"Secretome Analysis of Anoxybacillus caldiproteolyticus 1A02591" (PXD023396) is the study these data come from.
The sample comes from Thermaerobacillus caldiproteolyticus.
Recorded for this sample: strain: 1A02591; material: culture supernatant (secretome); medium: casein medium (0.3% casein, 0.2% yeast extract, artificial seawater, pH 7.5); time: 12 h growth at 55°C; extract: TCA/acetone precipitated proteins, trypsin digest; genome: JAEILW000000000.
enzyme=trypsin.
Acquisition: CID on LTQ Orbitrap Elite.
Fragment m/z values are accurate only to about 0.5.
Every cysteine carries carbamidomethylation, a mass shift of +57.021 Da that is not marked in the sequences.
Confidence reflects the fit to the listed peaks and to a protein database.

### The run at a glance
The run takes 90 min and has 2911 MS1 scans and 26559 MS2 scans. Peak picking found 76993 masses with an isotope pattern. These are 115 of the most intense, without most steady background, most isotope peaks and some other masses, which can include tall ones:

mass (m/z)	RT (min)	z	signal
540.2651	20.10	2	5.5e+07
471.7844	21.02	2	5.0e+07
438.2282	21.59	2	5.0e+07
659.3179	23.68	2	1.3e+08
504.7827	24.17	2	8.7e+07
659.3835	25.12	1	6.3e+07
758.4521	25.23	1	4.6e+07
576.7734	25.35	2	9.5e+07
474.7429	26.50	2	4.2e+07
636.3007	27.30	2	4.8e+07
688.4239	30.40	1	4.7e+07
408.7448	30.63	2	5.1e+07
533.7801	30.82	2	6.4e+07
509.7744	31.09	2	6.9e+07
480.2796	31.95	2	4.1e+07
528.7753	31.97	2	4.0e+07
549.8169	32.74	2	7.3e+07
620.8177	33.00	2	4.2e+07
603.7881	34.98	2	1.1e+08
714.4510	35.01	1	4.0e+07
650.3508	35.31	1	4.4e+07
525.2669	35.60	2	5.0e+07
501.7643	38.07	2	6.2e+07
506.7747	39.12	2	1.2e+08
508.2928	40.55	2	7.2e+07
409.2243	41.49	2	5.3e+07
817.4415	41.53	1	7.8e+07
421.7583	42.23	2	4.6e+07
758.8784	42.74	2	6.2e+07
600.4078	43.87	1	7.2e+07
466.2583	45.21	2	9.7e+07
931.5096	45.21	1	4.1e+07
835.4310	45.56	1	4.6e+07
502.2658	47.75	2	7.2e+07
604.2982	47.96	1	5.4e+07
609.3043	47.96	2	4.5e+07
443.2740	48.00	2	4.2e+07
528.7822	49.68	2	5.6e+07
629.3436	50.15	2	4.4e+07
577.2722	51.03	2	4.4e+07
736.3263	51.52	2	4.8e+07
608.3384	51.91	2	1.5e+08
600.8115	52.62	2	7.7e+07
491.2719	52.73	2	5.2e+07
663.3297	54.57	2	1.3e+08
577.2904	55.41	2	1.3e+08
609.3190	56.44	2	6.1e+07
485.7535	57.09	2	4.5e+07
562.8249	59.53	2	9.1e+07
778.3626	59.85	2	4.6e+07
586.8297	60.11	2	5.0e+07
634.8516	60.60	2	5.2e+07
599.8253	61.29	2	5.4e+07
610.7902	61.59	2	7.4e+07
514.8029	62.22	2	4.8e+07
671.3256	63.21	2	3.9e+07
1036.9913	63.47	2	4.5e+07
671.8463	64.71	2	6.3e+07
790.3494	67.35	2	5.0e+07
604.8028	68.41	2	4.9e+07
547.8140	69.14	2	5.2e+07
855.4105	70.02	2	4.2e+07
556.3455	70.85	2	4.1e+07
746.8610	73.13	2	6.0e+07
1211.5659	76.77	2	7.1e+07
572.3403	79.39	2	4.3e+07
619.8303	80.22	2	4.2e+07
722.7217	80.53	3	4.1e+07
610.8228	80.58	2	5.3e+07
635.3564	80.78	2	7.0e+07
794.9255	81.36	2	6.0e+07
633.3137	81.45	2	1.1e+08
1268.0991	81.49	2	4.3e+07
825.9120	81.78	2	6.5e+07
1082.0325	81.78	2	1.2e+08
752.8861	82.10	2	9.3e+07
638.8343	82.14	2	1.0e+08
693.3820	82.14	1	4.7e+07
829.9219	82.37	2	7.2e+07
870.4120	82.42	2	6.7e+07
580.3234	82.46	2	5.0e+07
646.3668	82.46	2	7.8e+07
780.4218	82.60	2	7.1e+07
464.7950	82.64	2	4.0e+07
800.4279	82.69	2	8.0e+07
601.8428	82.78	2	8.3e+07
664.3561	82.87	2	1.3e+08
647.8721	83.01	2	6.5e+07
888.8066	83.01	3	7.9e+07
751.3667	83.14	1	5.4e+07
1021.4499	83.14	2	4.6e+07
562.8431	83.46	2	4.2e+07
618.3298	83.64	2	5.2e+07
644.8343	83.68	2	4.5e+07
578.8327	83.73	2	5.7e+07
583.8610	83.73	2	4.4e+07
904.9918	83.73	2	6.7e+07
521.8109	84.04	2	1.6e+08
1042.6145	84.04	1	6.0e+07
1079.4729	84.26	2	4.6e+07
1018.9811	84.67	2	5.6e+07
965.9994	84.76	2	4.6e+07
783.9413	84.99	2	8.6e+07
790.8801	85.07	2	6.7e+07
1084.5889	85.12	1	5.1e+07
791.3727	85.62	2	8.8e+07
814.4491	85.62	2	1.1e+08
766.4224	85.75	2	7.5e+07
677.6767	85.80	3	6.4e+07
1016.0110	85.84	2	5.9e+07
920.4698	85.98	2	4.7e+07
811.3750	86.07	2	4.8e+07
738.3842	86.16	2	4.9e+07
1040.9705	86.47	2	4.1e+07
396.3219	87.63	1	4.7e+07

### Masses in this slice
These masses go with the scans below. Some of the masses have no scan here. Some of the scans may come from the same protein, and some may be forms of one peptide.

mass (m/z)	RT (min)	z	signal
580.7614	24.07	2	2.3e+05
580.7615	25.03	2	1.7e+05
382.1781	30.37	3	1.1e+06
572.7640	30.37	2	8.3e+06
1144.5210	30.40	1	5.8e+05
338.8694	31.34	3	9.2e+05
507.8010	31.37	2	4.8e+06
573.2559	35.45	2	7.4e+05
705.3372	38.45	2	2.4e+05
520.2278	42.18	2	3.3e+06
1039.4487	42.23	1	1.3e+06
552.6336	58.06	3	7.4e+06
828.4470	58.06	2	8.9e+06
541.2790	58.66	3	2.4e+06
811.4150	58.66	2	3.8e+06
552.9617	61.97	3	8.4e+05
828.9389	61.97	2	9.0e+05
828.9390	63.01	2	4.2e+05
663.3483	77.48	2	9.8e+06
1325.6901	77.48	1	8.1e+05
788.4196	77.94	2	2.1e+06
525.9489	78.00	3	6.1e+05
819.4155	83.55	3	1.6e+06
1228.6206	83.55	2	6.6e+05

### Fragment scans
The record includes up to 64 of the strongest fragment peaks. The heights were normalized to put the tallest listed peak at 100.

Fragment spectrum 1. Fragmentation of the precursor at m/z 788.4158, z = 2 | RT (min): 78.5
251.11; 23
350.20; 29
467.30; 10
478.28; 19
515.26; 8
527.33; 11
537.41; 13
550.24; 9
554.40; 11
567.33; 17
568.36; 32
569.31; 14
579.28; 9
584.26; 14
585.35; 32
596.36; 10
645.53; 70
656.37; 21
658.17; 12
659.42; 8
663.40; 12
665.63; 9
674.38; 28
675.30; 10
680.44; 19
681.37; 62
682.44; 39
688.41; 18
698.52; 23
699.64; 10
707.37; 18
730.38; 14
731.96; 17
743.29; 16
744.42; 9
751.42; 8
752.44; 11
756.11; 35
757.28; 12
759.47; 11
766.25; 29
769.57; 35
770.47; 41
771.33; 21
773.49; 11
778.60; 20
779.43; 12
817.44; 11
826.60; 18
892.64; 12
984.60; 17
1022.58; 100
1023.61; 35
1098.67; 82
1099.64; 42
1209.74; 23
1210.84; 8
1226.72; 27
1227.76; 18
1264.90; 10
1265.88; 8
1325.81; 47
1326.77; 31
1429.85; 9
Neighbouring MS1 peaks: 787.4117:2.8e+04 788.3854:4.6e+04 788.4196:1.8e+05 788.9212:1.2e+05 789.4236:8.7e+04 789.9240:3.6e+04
Fragment ions: y4 (659.42), y6 (817.44), y9 (1098.67), y10 (1226.72), y11 (1325.81), y11^2 (663.40), y12^2 (731.96), b2 (251.11), b3 (350.20), b4 (478.28), b6 (688.41), b7 (759.47), b12 (1429.85), y8-NH3 (984.60), y9 13C (1099.64), y10 13C (1227.76), y11 13C (1326.77)
Proposed peptide: LHVQPIAGTYWYK 98%
Source protein: Oligopeptide transport system substrate-binding protein (HNR31_001697, A0A7W0BXU7, Thermaerobacillus caldiproteolyticus)

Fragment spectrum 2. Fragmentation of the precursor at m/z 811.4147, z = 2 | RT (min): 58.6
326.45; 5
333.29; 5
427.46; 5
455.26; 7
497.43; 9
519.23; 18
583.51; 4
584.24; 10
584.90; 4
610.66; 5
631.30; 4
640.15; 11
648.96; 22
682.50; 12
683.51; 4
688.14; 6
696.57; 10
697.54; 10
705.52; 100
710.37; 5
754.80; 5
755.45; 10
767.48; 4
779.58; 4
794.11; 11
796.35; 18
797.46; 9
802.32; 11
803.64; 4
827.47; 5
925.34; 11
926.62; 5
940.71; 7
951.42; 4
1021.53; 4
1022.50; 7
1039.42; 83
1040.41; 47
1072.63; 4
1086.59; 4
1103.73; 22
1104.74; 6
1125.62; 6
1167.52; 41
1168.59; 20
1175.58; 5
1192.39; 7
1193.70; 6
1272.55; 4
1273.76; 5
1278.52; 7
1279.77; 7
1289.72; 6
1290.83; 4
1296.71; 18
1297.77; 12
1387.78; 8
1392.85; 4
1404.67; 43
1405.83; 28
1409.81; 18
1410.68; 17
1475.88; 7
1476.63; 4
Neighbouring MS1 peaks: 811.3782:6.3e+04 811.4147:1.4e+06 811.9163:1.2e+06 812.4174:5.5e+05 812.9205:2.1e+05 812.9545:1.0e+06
Fragment ions: y3 (333.29), y4 (519.23), y5 (682.50), y6 (796.35), y7 (925.34), y8 (1039.42), y9 (1167.52), y9^2 (584.24), y10 (1296.71), y10^2 (648.96), y11 (1409.81), y11^2 (705.52), b4 (455.26), b5 (583.51), b6 (697.54), b9 (1103.73), b10 (1289.72), b11 (1404.67), b12 (1475.88), y8-H2O (1021.53), y8-NH3 (1022.50), y10-H2O (1278.52), y11-H2O^2 (696.57), b9-NH3 (1086.59), b10-NH3 (1272.55), b11-NH3 (1387.78), a4 (427.46), p-H2O^2 (802.32), y5 13C (683.51), y6 13C (797.46), y8 13C (1040.41), b9 13C (1104.74), y9 13C (1168.59), b10 13C (1290.83), y10 13C (1297.77), b11 13C (1405.83), y11 13C (1410.68)
Proposed peptide: IVLEKNENYWDAK 99%
Source protein: Oligopeptide transport system substrate-binding protein (HNR31_001697, A0A7W0BXU7, Thermaerobacillus caldiproteolyticus)

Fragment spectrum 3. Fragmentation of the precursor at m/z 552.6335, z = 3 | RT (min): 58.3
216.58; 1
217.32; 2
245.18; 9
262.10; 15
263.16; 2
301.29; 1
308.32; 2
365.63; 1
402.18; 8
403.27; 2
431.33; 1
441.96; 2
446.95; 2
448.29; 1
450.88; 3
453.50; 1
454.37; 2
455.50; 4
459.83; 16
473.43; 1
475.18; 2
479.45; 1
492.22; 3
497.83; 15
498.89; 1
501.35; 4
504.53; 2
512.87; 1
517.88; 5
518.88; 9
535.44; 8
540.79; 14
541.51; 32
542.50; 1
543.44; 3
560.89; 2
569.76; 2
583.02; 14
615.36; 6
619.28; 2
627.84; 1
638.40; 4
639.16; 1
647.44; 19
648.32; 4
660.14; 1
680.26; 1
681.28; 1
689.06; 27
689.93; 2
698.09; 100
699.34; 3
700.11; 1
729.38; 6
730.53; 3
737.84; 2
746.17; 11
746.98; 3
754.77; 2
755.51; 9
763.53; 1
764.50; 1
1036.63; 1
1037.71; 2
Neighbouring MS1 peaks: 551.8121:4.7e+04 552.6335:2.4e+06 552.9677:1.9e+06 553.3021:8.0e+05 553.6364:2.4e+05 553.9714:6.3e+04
Fragment ions: y3 (402.18), y4 (501.35), y5 (615.36), y6 (729.38), y9 (1036.63), y9^2 (518.88), y10^2 (583.02), y11^2 (647.44), y12^2 (698.09), y13^2 (754.77), b2 (262.10), b4 (492.22), y11-H2O^2 (638.40), y12-H2O^2 (689.06), y13-H2O^2 (746.17), b2-NH3 (245.18), b4-NH3 (475.18), y3 13C (403.27), y6 13C (730.53)
Proposed peptide: FNTEKPPLNNVNIR 99%
Source protein: Oligopeptide transport system substrate-binding protein (HNR31_001697, A0A7W0BXU7, Thermaerobacillus caldiproteolyticus)

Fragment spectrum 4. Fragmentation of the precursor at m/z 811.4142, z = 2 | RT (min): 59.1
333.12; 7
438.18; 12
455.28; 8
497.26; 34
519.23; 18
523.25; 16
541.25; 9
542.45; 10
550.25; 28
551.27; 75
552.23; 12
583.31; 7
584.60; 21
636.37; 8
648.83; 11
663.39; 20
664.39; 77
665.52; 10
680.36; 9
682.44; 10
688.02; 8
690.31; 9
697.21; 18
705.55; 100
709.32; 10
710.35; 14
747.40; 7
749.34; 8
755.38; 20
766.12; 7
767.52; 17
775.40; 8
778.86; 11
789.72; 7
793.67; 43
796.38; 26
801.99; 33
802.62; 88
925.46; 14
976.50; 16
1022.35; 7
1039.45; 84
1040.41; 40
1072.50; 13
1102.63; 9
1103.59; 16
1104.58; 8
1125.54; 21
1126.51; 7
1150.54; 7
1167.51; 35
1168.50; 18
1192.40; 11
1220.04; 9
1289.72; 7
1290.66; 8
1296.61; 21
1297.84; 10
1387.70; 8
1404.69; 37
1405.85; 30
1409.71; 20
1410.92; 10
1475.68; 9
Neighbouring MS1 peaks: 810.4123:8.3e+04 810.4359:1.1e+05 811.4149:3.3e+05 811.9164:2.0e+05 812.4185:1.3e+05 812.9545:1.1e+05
The same precursor as scan 2. Recurring here: scan 2's y6, y7, y8, y9, y10, y10^2, y11 and y11^2.
Fragment ions: y3 (333.12), y4 (519.23), y5 (682.44), y6 (796.38), y7 (925.46), y8 (1039.45), y9 (1167.51), y10 (1296.61), y10^2 (648.83), y11 (1409.71), y11^2 (705.55), b4 (455.28), b5 (583.31), b9 (1103.59), b10 (1289.72), b11 (1404.69), b12 (1475.68), y8-NH3 (1022.35), y9-NH3 (1150.54), b6-NH3 (680.36), b11-NH3 (1387.70), p-H2O^2 (802.62), y8 13C (1040.41), b9 13C (1104.58), y9 13C (1168.50), b11 13C (1405.85)
Proposed peptide: IVLEKNENYWDAK 99%
Source protein: Oligopeptide transport system substrate-binding protein (HNR31_001697, A0A7W0BXU7, Thermaerobacillus caldiproteolyticus)

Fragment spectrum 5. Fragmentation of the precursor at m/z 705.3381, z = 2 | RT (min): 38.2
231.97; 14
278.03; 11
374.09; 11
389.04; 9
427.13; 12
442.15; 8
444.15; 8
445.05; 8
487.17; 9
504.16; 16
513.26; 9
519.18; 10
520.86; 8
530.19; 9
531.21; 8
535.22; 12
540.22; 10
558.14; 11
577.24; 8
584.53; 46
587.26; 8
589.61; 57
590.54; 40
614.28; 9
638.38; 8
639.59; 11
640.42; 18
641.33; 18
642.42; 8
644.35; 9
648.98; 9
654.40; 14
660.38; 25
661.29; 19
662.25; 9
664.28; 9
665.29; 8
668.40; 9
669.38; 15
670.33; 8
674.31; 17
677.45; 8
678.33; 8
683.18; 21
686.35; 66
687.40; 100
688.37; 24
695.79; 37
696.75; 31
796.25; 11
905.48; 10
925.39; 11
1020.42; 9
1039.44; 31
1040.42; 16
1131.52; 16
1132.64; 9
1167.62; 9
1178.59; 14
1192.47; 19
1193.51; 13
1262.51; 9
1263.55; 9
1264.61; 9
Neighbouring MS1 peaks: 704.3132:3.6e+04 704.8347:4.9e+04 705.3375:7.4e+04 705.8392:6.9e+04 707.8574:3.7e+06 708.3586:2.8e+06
Relative to scan 4, this peptide measures about 212.15 Da lighter. The peaks in common include that scan's y4, y6, y7, y8, y9 and y10^2. Shifted by that mass: that scan's b11 to 1192.47 (b9 here), b12 to 1263.55 (b10 here).
Fragment ions: y4 (519.18), y6 (796.25), y7 (925.39), y8 (1039.44), y9 (1167.62), y9^2 (584.53), y10^2 (648.98), b5 (614.28), b9 (1192.47), b10 (1263.55), y5-H2O (664.28), y8 13C (1040.42), b9 13C (1193.51), b10 13C (1264.61)
Proposed peptide: LEKNENYWDAK 99%
Source protein: Oligopeptide transport system substrate-binding protein (HNR31_001697, A0A7W0BXU7, Thermaerobacillus caldiproteolyticus)

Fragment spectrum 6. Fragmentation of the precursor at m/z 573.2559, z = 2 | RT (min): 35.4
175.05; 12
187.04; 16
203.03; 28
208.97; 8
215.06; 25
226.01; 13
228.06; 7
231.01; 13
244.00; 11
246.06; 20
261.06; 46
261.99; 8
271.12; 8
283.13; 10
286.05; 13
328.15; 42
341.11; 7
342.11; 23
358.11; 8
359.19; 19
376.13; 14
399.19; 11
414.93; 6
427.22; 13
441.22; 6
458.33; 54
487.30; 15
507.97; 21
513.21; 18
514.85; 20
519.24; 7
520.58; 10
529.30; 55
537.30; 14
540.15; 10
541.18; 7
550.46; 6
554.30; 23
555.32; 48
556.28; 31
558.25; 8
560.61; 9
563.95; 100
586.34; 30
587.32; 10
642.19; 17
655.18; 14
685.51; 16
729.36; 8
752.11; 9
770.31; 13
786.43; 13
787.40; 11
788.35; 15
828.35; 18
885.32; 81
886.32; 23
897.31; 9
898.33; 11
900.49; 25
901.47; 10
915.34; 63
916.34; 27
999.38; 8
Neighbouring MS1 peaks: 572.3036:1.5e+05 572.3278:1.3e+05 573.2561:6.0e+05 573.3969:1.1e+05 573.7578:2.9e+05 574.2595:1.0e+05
Fragment ions: y2 (261.06), y3 (376.13), y4 (513.21), y5 (642.19), y6 (828.35), y6^2 (414.93), y7 (915.34), y7^2 (458.33), y8^2 (507.97), b2 (231.01), b6 (770.31), b7 (885.32), b8 (999.38), y3-H2O (358.11), y7-H2O (897.31), y7-NH3 (898.33), a2 (203.03), p-H2O^2 (563.95), b7 13C (886.32), y7 13C (916.34)
Proposed peptide: MVSWEHN(+0.98)NK 95%
Source protein: Oligopeptide transport system substrate-binding protein (HNR31_001697, A0A7W0BXU7, Thermaerobacillus caldiproteolyticus)

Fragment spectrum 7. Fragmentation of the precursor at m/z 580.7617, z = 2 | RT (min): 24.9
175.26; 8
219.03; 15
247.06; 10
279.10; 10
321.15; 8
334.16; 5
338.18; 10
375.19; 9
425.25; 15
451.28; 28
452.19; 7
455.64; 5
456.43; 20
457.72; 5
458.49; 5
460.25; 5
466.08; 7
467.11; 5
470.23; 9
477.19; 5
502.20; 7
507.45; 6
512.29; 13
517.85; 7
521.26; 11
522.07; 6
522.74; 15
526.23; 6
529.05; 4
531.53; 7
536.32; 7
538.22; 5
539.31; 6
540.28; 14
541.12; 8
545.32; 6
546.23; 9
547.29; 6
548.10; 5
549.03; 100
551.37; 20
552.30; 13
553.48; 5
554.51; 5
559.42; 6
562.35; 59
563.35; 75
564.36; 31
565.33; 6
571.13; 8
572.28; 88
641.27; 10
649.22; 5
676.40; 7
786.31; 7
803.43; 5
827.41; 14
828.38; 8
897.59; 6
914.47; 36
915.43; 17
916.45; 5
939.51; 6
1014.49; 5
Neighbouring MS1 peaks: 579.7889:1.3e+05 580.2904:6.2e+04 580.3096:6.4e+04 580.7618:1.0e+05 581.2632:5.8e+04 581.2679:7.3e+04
Fragment ions: y3 (375.19), y4 (512.29), y5 (641.27), y5^2 (321.15), y6 (827.41), y7 (914.47), y7^2 (457.72), y8^2 (507.45), b2 (247.06), b3 (334.16), b5 (649.22), b6 (786.31), b8 (1014.49), b4-H2O (502.20), a2 (219.03), y6 13C (828.38), y7 13C (915.43)
Proposed peptide: M(+15.99)VSWEHNNK 99%
Source protein: Oligopeptide transport system substrate-binding protein (HNR31_001697, A0A7W0BXU7, Thermaerobacillus caldiproteolyticus)

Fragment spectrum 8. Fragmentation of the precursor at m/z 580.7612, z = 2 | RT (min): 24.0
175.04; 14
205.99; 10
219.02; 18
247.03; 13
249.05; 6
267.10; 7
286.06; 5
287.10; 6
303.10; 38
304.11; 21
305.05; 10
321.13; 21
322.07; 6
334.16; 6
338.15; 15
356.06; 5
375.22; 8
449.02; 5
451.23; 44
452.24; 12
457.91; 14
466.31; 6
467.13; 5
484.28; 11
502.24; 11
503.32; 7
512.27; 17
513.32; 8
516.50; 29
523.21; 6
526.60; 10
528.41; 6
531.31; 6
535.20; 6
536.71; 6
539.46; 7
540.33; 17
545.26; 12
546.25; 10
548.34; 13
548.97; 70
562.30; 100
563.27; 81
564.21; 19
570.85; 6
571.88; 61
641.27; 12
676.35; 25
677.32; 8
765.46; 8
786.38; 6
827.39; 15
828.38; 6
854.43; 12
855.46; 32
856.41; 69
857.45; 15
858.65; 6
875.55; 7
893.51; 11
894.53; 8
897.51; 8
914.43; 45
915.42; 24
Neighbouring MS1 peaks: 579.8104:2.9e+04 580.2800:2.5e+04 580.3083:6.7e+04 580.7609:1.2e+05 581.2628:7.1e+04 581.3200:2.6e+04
Same precursor as scan 7. Shared peaks include scan 7's b6, y3, y4, y5, y5^2, y6, y7 and y7^2.
Fragment ions: y3 (375.22), y4 (512.27), y5 (641.27), y5^2 (321.13), y6 (827.39), y7 (914.43), y7^2 (457.91), b2 (247.03), b3 (334.16), b6 (786.38), y7-NH3 (897.51), b4-H2O (502.24), a2 (219.02), p-H2O^2 (571.88), y6 13C (828.38), y7 13C (915.42)
Proposed peptide: M(+15.99)VSWEHNNK 99%
Source protein: Oligopeptide transport system substrate-binding protein (HNR31_001697, A0A7W0BXU7, Thermaerobacillus caldiproteolyticus)

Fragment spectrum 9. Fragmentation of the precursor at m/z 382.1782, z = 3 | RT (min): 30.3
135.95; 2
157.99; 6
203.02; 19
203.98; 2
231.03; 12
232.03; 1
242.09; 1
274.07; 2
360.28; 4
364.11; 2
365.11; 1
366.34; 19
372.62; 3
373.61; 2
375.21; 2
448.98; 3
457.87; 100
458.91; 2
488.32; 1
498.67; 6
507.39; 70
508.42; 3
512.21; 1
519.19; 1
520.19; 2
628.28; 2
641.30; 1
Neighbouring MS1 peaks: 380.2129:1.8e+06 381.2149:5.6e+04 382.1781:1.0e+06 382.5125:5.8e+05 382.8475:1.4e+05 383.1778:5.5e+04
Relative to scan 7, the neutral mass is about 16.00 Da lighter. The peaks in common include that scan's y7^2 and y8^2. Shifted by that mass: scan 7's b2 to 231.03.
Fragment ions: y7^2 (457.87), y8^2 (507.39), b2 (231.03), a2 (203.02)
Proposed peptide: MVSWEHNNK 99%
Source protein: Oligopeptide transport system substrate-binding protein (HNR31_001697, A0A7W0BXU7, Thermaerobacillus caldiproteolyticus)

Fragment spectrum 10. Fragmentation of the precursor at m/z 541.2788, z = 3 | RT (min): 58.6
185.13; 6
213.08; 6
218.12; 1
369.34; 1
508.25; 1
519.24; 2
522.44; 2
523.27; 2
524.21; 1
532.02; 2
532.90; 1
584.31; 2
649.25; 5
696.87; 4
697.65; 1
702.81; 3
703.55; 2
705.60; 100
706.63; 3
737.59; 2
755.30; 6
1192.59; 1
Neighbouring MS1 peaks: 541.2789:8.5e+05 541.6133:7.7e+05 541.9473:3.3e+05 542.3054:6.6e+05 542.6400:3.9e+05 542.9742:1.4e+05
Fragment ions: y10^2 (649.25), y11^2 (705.60), y12^2 (755.30), b2 (213.08), b11^2 (702.81), a2 (185.13)
Proposed peptide: IVLEKNENYWDAK 99%
Source protein: Oligopeptide transport system substrate-binding protein (HNR31_001697, A0A7W0BXU7, Thermaerobacillus caldiproteolyticus)

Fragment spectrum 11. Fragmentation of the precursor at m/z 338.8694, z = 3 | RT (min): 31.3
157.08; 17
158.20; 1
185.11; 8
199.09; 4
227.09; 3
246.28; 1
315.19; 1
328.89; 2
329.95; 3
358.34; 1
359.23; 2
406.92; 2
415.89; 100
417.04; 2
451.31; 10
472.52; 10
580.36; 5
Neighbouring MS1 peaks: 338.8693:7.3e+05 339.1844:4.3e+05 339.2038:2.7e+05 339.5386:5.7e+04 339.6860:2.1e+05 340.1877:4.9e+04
Fragment ions: y3 (359.23), y7^2 (415.89), y8^2 (472.52), b2 (185.11), b6^2 (328.89), a2 (157.08)
Proposed peptide: AIDREAIVK 99%
Source protein: Oligopeptide transport system substrate-binding protein (HNR31_001697, A0A7W0BXU7, Thermaerobacillus caldiproteolyticus)

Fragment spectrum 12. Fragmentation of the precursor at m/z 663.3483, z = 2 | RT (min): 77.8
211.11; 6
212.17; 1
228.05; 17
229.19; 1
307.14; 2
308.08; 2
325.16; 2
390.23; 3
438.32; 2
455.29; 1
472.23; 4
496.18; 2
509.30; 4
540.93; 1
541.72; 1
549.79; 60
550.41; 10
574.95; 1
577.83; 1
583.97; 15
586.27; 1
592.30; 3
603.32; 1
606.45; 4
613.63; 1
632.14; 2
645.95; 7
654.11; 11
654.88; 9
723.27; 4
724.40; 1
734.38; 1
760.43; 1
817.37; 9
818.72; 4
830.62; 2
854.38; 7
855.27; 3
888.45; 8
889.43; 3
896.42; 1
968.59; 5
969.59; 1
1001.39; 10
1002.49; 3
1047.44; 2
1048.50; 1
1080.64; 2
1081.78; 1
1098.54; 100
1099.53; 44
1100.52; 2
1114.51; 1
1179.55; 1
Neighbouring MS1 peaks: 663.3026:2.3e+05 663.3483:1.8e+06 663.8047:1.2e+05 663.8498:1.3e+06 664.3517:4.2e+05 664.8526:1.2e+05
Compared with scan 1, the neutral mass is about 250.13 Da lighter. Shared peaks include that scan's y6 and y9. Moved by the same mass: that scan's b4 to 228.05 (b2 here), b7 to 509.30 (b5 here), b12 to 1179.55 (b10 here).
Fragment ions: y6 (817.37), y7 (888.45), y8 (1001.39), y9 (1098.54), y9^2 (549.79), b2 (228.05), b3 (325.16), b5 (509.30), b10 (1179.55), b2-NH3 (211.11), b3-H2O (307.14), p-H2O^2 (654.11), y7 13C (889.43), y8 13C (1002.49), y9 13C (1099.53)
Proposed peptide: VQPIAGTYWYK 99%
Source protein: Oligopeptide transport system substrate-binding protein (HNR31_001697, A0A7W0BXU7, Thermaerobacillus caldiproteolyticus)

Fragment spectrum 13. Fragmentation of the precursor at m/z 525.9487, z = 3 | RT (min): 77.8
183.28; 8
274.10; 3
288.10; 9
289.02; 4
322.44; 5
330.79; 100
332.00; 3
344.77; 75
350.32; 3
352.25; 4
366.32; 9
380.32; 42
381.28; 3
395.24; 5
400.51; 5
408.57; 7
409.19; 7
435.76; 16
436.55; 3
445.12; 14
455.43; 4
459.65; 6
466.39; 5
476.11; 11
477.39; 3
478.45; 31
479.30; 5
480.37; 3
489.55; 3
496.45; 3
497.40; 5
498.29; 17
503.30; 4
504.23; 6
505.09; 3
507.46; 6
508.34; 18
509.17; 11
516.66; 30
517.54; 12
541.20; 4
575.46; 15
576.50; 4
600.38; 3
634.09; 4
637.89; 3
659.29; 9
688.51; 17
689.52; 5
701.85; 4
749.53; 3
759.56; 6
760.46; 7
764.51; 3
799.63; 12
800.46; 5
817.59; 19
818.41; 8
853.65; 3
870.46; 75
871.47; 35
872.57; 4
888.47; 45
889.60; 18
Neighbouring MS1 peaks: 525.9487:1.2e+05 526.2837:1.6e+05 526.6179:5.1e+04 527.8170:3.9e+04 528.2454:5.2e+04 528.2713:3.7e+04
The same neutral mass as scan 1, in a different charge state. Recurring here: that scan's b3, b4, b6, b7, y4 and y6.
Fragment ions: y3 (496.45), y4 (659.29), y5 (760.46), y6 (817.59), y7 (888.47), y7^2 (445.12), b3 (350.32), b4 (478.45), b5 (575.46), b5^2 (288.10), b6 (688.51), b6^2 (344.77), b7 (759.56), b7^2 (380.32), b11^2 (634.09), y7-H2O^2 (435.76), b5 13C (576.50), b6 13C (689.52), y6 13C (818.41), y7 13C (889.60)
Proposed peptide: LHVQPIAGTYWYK 99%
Source protein: Oligopeptide transport system substrate-binding protein (HNR31_001697, A0A7W0BXU7, Thermaerobacillus caldiproteolyticus)

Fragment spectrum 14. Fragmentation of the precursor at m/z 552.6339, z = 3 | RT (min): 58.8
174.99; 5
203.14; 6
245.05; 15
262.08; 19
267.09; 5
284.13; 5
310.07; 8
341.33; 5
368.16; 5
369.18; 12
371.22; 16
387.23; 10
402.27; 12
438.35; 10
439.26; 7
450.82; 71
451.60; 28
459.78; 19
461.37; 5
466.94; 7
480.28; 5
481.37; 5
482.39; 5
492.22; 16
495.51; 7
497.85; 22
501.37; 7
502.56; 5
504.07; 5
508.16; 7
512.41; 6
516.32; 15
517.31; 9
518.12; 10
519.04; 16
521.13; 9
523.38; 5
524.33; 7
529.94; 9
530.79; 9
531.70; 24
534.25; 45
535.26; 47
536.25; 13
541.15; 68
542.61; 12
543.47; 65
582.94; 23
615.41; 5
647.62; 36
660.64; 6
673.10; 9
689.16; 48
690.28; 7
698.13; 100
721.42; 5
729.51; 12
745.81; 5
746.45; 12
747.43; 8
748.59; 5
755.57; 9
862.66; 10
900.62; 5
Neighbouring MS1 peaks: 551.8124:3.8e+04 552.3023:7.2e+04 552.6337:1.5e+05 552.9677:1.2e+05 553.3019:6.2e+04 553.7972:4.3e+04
The same precursor as scan 3. The peaks in common include that scan's y3, y4, y5, y6, y9^2, y10^2, y11^2 and y12^2.
Fragment ions: y1 (174.99), y3 (402.27), y4 (501.37), y5 (615.41), y6 (729.51), y9^2 (519.04), y10^2 (582.94), y11^2 (647.62), y12^2 (698.13), b2 (262.08), b4 (492.22), b9^2 (521.13), b2-NH3 (245.05)
Proposed peptide: FNTEKPPLNNVNIR 99%
Source protein: Oligopeptide transport system substrate-binding protein (HNR31_001697, A0A7W0BXU7, Thermaerobacillus caldiproteolyticus)

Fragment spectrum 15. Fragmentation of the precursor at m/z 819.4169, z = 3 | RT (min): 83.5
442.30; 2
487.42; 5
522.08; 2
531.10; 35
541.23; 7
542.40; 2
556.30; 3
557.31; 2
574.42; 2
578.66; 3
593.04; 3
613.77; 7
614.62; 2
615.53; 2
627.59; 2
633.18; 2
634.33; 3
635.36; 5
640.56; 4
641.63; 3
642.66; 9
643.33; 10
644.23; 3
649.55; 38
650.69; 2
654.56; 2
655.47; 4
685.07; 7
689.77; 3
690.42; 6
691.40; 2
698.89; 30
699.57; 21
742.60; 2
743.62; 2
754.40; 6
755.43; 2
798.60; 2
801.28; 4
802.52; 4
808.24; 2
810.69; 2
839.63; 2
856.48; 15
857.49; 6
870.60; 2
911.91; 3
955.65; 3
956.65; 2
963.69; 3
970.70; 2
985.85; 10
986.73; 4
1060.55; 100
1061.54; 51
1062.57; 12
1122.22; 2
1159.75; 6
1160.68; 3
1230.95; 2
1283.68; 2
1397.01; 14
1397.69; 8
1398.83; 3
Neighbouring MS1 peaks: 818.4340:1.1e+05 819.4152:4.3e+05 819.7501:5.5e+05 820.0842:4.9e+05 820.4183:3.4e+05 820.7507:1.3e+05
Fragment ions: y4 (487.42), y5 (634.33), y8 (963.69), y9 (1060.55), y9^2 (531.10), y10 (1159.75), y15^2 (801.28), b6 (615.53), b8 (856.48), b11^2 (578.66), b13^2 (649.55), b14 (1397.01), b14^2 (698.89), b19^2 (985.85), y12-H2O^2 (642.66), b13-H2O^2 (640.56), y9 13C (1061.54), y10 13C (1160.68)
Proposed peptide: NVSKGEQIPAMAAVPPTMFPENK 99%
Source protein: Oligopeptide transport system substrate-binding protein (HNR31_001697, A0A7W0BXU7, Thermaerobacillus caldiproteolyticus)

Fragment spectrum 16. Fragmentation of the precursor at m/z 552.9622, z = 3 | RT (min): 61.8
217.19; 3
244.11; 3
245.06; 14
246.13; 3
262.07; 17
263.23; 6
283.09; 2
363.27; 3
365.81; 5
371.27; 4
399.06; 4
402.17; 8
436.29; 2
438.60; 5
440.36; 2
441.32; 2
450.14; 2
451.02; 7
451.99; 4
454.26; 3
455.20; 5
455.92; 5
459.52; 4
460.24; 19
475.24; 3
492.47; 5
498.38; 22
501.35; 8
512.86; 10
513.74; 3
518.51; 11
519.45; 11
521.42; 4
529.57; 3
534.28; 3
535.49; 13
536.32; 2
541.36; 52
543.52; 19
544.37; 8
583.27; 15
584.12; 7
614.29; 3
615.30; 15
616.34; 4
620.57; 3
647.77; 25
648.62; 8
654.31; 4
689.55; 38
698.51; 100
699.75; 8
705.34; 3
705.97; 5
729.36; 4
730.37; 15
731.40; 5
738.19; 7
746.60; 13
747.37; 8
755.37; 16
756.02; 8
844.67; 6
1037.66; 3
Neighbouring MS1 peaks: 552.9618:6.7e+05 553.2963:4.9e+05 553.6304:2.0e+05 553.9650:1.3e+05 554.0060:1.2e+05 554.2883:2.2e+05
Against scan 14, this peptide measures about 0.98 Da heavier. Shared peaks include that scan's b2, b9^2, y3, y4, y10^2, y11^2 and y12^2.
Fragment ions: y3 (402.17), y4 (501.35), y6 (730.37), y9 (1037.66), y10^2 (583.27), y11^2 (647.77), y12^2 (698.51), y13^2 (755.37), b2 (262.07), b3 (363.27), b9^2 (521.42), y12-H2O^2 (689.55), y13-H2O^2 (746.60), b2-H2O (244.11), b2-NH3 (245.06), b4-NH3 (475.24), y6 13C (731.40)
Proposed peptide: FNTEKPPLNN(+0.98)VNIR 60% or FNTEKPPLN(+0.98)NVNIR 35%
The fragments leave the site open.
Source protein: Oligopeptide transport system substrate-binding protein (HNR31_001697, A0A7W0BXU7, Thermaerobacillus caldiproteolyticus)

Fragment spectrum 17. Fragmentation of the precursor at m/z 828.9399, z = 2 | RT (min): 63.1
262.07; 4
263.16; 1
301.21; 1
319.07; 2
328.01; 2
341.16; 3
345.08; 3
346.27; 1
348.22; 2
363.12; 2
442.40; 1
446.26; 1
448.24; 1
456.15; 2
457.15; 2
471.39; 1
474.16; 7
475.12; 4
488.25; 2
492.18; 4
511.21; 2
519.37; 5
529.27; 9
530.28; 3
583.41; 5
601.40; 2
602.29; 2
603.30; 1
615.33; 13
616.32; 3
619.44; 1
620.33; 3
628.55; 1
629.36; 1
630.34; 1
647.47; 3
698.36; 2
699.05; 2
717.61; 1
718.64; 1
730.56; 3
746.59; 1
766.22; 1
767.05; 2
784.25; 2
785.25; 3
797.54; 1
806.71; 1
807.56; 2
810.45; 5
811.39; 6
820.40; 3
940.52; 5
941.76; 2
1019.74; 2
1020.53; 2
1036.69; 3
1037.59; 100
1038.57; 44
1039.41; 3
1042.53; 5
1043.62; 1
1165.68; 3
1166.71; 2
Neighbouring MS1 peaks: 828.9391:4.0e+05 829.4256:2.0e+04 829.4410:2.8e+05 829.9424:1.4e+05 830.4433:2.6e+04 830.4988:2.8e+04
Against scan 14, the neutral mass is about 0.99 Da heavier. Recurring here: scan 14's b2, b4, y5, y9^2, y10^2 and y12^2.
Fragment ions: y5 (615.33), y8 (940.52), y9 (1037.59), y9^2 (519.37), y10 (1165.68), y10^2 (583.41), y12^2 (698.36), b2 (262.07), b3 (363.12), b4 (492.18), b5 (620.33), b9 (1042.53), b3-H2O (345.08), b4-H2O (474.16), b5-H2O (602.29), y5 13C (616.32), y9 13C (1038.57), b9 13C (1043.62), y10 13C (1166.71)
Proposed peptide: FNTEKPPLN(+0.98)NVNIR 98%
Source protein: Oligopeptide transport system substrate-binding protein (HNR31_001697, A0A7W0BXU7, Thermaerobacillus caldiproteolyticus)

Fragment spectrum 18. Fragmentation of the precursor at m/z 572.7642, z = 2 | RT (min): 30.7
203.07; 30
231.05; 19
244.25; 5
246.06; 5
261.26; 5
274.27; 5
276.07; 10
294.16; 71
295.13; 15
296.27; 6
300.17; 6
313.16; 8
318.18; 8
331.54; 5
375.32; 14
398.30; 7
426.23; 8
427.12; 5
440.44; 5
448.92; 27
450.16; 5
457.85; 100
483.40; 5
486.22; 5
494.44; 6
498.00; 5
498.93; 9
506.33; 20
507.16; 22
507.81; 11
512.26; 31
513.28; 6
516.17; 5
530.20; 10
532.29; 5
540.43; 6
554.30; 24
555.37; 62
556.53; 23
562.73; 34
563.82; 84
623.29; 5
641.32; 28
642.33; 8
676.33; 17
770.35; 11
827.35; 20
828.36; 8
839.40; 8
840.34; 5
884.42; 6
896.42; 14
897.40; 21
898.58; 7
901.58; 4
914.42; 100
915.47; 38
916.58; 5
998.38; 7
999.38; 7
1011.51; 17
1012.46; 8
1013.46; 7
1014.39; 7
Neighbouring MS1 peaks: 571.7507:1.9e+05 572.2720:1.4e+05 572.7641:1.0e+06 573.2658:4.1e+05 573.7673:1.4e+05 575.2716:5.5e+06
The same neutral mass as scan 9, in a different charge state and at about the same time. Shared peaks include that scan's b2, y7^2 and y8^2.
Fragment ions: y2 (261.26), y3 (375.32), y4 (512.26), y5 (641.32), y6 (827.35), y7 (914.42), y7^2 (457.85), y8^2 (507.16), b2 (231.05), b3 (318.18), b6 (770.35), b7 (884.42), b8 (998.38), y5-H2O (623.29), y7-H2O (896.42), y7-NH3 (897.40), y7-H2O^2 (448.92), b3-H2O (300.17), b4-H2O (486.22), a2 (203.07), p-H2O^2 (563.82), y4 13C (513.28), y5 13C (642.33), y6 13C (828.36), y7-NH3 13C (898.58), y7 13C (915.47)
Proposed peptide: MVSWEHNNK 99%
Source protein: Oligopeptide transport system substrate-binding protein (HNR31_001697, A0A7W0BXU7, Thermaerobacillus caldiproteolyticus)

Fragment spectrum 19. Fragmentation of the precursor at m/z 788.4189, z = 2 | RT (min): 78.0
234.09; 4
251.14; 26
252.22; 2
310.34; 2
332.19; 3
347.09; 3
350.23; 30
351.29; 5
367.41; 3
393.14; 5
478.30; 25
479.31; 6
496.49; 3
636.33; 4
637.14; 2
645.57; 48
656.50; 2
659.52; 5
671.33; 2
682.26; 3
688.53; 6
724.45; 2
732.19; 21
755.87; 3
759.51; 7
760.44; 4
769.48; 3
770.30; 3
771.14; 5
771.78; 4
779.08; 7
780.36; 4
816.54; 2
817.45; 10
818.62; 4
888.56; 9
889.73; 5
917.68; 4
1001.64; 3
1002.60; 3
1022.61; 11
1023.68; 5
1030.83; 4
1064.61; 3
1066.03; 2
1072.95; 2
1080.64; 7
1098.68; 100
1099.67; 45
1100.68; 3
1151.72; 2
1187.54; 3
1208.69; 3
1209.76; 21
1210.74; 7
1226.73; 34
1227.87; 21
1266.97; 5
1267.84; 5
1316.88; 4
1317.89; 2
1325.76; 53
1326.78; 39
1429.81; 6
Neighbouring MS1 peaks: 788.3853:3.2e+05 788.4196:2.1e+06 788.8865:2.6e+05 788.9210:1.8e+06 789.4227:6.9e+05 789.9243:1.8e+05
Same neutral mass as scan 13, at another charge and at about the same time. Recurring here: that scan's b3, b4, b6, b7, y4, y5, y6 and y7.
Fragment ions: y2 (310.34), y4 (659.52), y5 (760.44), y6 (817.45), y7 (888.56), y8 (1001.64), y9 (1098.68), y10 (1226.73), y11 (1325.76), y12^2 (732.19), b2 (251.14), b3 (350.23), b4 (478.30), b6 (688.53), b7 (759.51), b8 (816.54), b9 (917.68), b12 (1429.81), y10-H2O (1208.69), y10-NH3 (1209.76), b3-H2O (332.19), b3 13C (351.29), y6 13C (818.62), y7 13C (889.73), y9 13C (1099.67), y10-NH3 13C (1210.74), y10 13C (1227.87), y11 13C (1326.78)
Proposed peptide: LHVQPIAGTYWYK 99%
Source protein: Oligopeptide transport system substrate-binding protein (HNR31_001697, A0A7W0BXU7, Thermaerobacillus caldiproteolyticus)

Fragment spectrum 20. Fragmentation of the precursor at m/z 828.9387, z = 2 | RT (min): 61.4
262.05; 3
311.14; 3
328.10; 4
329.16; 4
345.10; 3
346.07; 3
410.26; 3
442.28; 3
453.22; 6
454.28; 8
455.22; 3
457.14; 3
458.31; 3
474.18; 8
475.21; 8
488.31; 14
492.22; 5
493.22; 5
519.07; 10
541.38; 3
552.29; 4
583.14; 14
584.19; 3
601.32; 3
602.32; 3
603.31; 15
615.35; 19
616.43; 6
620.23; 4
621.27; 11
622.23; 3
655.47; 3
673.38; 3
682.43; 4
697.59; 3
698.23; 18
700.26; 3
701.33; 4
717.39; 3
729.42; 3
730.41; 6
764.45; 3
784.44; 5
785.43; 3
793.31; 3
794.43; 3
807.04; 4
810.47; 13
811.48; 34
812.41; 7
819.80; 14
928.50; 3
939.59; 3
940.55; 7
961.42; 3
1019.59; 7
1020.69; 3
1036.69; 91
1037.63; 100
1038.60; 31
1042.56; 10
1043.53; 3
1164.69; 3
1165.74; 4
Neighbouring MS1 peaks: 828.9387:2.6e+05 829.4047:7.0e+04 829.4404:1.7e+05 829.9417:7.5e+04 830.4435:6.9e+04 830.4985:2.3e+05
Same precursor as scan 17, but 2 min earlier. Recurring here: that scan's b4, b5, b9, y5, y8, y9, y10 and y12^2.
Fragment ions: y5 (615.35), y6 (730.41), y8 (940.55), y9 (1037.63), y10 (1165.74), y12^2 (698.23), b2 (262.05), b4 (492.22), b5 (620.23), b6 (717.39), b9 (1042.56), y9-H2O (1019.59), b3-H2O (345.10), b4-H2O (474.18), b5-NH3 (603.31), b6-NH3 (700.26), p-H2O^2 (819.80), y5 13C (616.43), y9-H2O 13C (1020.69), y9 13C (1038.60), b9 13C (1043.53)
Proposed peptide: FNTEKPPLN(+0.98)NVNIR 80%
Source protein: Oligopeptide transport system substrate-binding protein (HNR31_001697, A0A7W0BXU7, Thermaerobacillus caldiproteolyticus), if the peptide is right

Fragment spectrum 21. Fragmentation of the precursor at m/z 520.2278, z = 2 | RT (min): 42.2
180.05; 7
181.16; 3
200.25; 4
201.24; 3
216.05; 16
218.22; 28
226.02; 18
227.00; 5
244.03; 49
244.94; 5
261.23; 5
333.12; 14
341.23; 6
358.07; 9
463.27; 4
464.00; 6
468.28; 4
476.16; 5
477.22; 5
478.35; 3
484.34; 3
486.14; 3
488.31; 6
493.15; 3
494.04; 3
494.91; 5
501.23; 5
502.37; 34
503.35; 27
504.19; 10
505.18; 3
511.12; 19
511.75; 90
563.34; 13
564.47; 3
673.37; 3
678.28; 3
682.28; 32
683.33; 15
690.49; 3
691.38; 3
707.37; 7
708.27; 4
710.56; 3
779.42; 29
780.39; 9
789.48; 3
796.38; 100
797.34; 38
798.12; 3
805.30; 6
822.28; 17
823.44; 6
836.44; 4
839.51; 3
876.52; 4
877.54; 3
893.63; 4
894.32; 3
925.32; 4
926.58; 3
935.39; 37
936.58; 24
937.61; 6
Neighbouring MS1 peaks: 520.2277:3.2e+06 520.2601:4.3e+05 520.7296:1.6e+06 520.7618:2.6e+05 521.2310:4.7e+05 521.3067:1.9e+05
Against scan 5, the neutral mass is about 370.22 Da lighter. Shared peaks include that scan's y6 and y7. Shifted by that mass: scan 5's b5 to 244.03 (b2 here), b9 to 822.28 (b6 here).
Fragment ions: y2 (218.22), y3 (333.12), y5 (682.28), y6 (796.38), y7 (925.32), b2 (244.03), b3 (358.07), b5 (707.37), b6 (822.28), y4-H2O (501.23), b2-H2O (226.02), b3-NH3 (341.23), b6-NH3 (805.30), a2 (216.05), a4 (493.15), p-H2O^2 (511.12), y5 13C (683.33), b5 13C (708.27), y6 13C (797.34), b6 13C (823.44)
Proposed peptide: NENYWDAK 99%
Source protein: Oligopeptide transport system substrate-binding protein (HNR31_001697, A0A7W0BXU7, Thermaerobacillus caldiproteolyticus)

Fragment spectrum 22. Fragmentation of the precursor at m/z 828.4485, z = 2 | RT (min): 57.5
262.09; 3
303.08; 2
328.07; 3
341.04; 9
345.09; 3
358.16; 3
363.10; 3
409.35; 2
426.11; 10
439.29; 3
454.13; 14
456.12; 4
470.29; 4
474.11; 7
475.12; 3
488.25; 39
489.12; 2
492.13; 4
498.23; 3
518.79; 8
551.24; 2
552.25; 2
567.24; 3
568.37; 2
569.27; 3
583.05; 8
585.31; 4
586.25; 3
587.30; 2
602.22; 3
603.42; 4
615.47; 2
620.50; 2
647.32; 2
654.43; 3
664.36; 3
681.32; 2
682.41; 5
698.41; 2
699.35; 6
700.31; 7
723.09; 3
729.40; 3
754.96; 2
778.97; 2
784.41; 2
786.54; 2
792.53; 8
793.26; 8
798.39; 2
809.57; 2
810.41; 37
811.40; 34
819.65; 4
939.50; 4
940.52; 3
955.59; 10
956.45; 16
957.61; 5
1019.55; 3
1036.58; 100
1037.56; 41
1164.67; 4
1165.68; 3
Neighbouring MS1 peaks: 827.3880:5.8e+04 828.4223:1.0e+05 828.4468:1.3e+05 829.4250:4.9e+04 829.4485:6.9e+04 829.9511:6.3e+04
Same neutral mass as scan 14, at another charge. The peaks in common include that scan's b2, b4, y5, y6, y9^2 and y10^2.
Fragment ions: y5 (615.47), y6 (729.40), y8 (939.50), y8^2 (470.29), y9 (1036.58), y9^2 (518.79), y10 (1164.67), y10^2 (583.05), b2 (262.09), b3 (363.10), b4 (492.13), y9-NH3 (1019.55), b3-H2O (345.09), b4-H2O (474.11), b5-H2O (602.22), b6-H2O (699.35), b6-NH3 (700.31), y8 13C (940.52), y9 13C (1037.56), y10 13C (1165.68)
Proposed peptide: FNTEKPPLNNVNIR 99%
Source protein: Oligopeptide transport system substrate-binding protein (HNR31_001697, A0A7W0BXU7, Thermaerobacillus caldiproteolyticus)

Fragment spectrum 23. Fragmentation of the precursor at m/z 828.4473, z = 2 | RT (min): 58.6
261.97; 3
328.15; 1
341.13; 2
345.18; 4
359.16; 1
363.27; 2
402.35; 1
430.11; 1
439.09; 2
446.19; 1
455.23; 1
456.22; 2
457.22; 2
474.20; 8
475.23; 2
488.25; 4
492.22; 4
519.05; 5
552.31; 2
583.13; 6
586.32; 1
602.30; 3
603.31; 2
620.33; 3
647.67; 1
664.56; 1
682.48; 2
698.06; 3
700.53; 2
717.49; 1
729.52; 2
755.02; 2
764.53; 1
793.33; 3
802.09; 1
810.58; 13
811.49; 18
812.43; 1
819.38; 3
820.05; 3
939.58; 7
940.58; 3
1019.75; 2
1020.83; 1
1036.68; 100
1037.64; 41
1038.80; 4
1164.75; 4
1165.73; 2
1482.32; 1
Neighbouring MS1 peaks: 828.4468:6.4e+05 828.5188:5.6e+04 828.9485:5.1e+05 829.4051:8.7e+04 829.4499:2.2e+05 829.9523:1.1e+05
Same neutral mass as scan 14, in a different charge state and at about the same time. The peaks in common include scan 14's b4, y9^2, y10^2 and y12^2.
Fragment ions: y8 (939.58), y9 (1036.68), y9^2 (519.05), y10 (1164.75), y10^2 (583.13), y12^2 (698.06), b4 (492.22), b5 (620.33), b3-H2O (345.18), b4-H2O (474.20), b5-H2O (602.30), b6-NH3 (700.53), p-H2O^2 (819.38), y8 13C (940.58), y9 13C (1037.64), y10 13C (1165.73)
Proposed peptide: FNTEKPPLNNVNIR 99%
Source protein: Oligopeptide transport system substrate-binding protein (HNR31_001697, A0A7W0BXU7, Thermaerobacillus caldiproteolyticus)

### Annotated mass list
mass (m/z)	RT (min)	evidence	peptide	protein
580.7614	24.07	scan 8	M(+15.99)VSWEHNNK	Oligopeptide transport system substrate-binding protein (A0A7W0BXU7)
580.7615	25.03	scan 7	M(+15.99)VSWEHNNK	Oligopeptide transport system substrate-binding protein (A0A7W0BXU7)
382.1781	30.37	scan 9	MVSWEHNNK	Oligopeptide transport system substrate-binding protein (A0A7W0BXU7)
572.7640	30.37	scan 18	MVSWEHNNK	Oligopeptide transport system substrate-binding protein (A0A7W0BXU7)
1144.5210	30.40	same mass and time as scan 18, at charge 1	MVSWEHNNK	Oligopeptide transport system substrate-binding protein (A0A7W0BXU7)
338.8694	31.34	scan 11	AIDREAIVK	Oligopeptide transport system substrate-binding protein (A0A7W0BXU7)
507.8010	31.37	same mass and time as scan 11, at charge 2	AIDREAIVK	Oligopeptide transport system substrate-binding protein (A0A7W0BXU7)
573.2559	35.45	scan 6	MVSWEHN(+0.98)NK	Oligopeptide transport system substrate-binding protein (A0A7W0BXU7)
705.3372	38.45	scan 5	LEKNENYWDAK	Oligopeptide transport system substrate-binding protein (A0A7W0BXU7)
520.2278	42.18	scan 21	NENYWDAK	Oligopeptide transport system substrate-binding protein (A0A7W0BXU7)
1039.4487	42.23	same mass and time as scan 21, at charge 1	NENYWDAK	Oligopeptide transport system substrate-binding protein (A0A7W0BXU7)
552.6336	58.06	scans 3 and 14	FNTEKPPLNNVNIR	Oligopeptide transport system substrate-binding protein (A0A7W0BXU7)
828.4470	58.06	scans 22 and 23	FNTEKPPLNNVNIR	Oligopeptide transport system substrate-binding protein (A0A7W0BXU7)
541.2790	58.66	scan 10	IVLEKNENYWDAK	Oligopeptide transport system substrate-binding protein (A0A7W0BXU7)
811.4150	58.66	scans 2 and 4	IVLEKNENYWDAK	Oligopeptide transport system substrate-binding protein (A0A7W0BXU7)
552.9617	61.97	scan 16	FNTEKPPLNN(+0.98)VNIR (site uncertain)	Oligopeptide transport system substrate-binding protein (A0A7W0BXU7)
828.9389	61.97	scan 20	FNTEKPPLN(+0.98)NVNIR (uncertain)	Oligopeptide transport system substrate-binding protein (A0A7W0BXU7), if the peptide is right
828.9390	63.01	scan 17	FNTEKPPLN(+0.98)NVNIR	Oligopeptide transport system substrate-binding protein (A0A7W0BXU7)
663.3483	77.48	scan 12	VQPIAGTYWYK	Oligopeptide transport system substrate-binding protein (A0A7W0BXU7)
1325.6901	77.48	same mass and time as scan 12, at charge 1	VQPIAGTYWYK	Oligopeptide transport system substrate-binding protein (A0A7W0BXU7)
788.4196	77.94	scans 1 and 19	LHVQPIAGTYWYK	Oligopeptide transport system substrate-binding protein (A0A7W0BXU7)
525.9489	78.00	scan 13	LHVQPIAGTYWYK	Oligopeptide transport system substrate-binding protein (A0A7W0BXU7)
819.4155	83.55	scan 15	NVSKGEQIPAMAAVPPTMFPENK	Oligopeptide transport system substrate-binding protein (A0A7W0BXU7)
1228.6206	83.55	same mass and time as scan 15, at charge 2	NVSKGEQIPAMAAVPPTMFPENK	Oligopeptide transport system substrate-binding protein (A0A7W0BXU7)

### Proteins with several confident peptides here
- Scans 1, 2, 3, 4, 5, 6, 7, 8, 9, 10, 11, 12, 13, 14, 15, 16, 17, 18, 19, 21, 22 and 23: 9 peptides of Oligopeptide transport system substrate-binding protein (HNR31_001697, A0A7W0BXU7, Thermaerobacillus caldiproteolyticus). These scans cover residues 225-246, 297-323 and 329-360 of its 548 residues. Scan 20 may belong here too.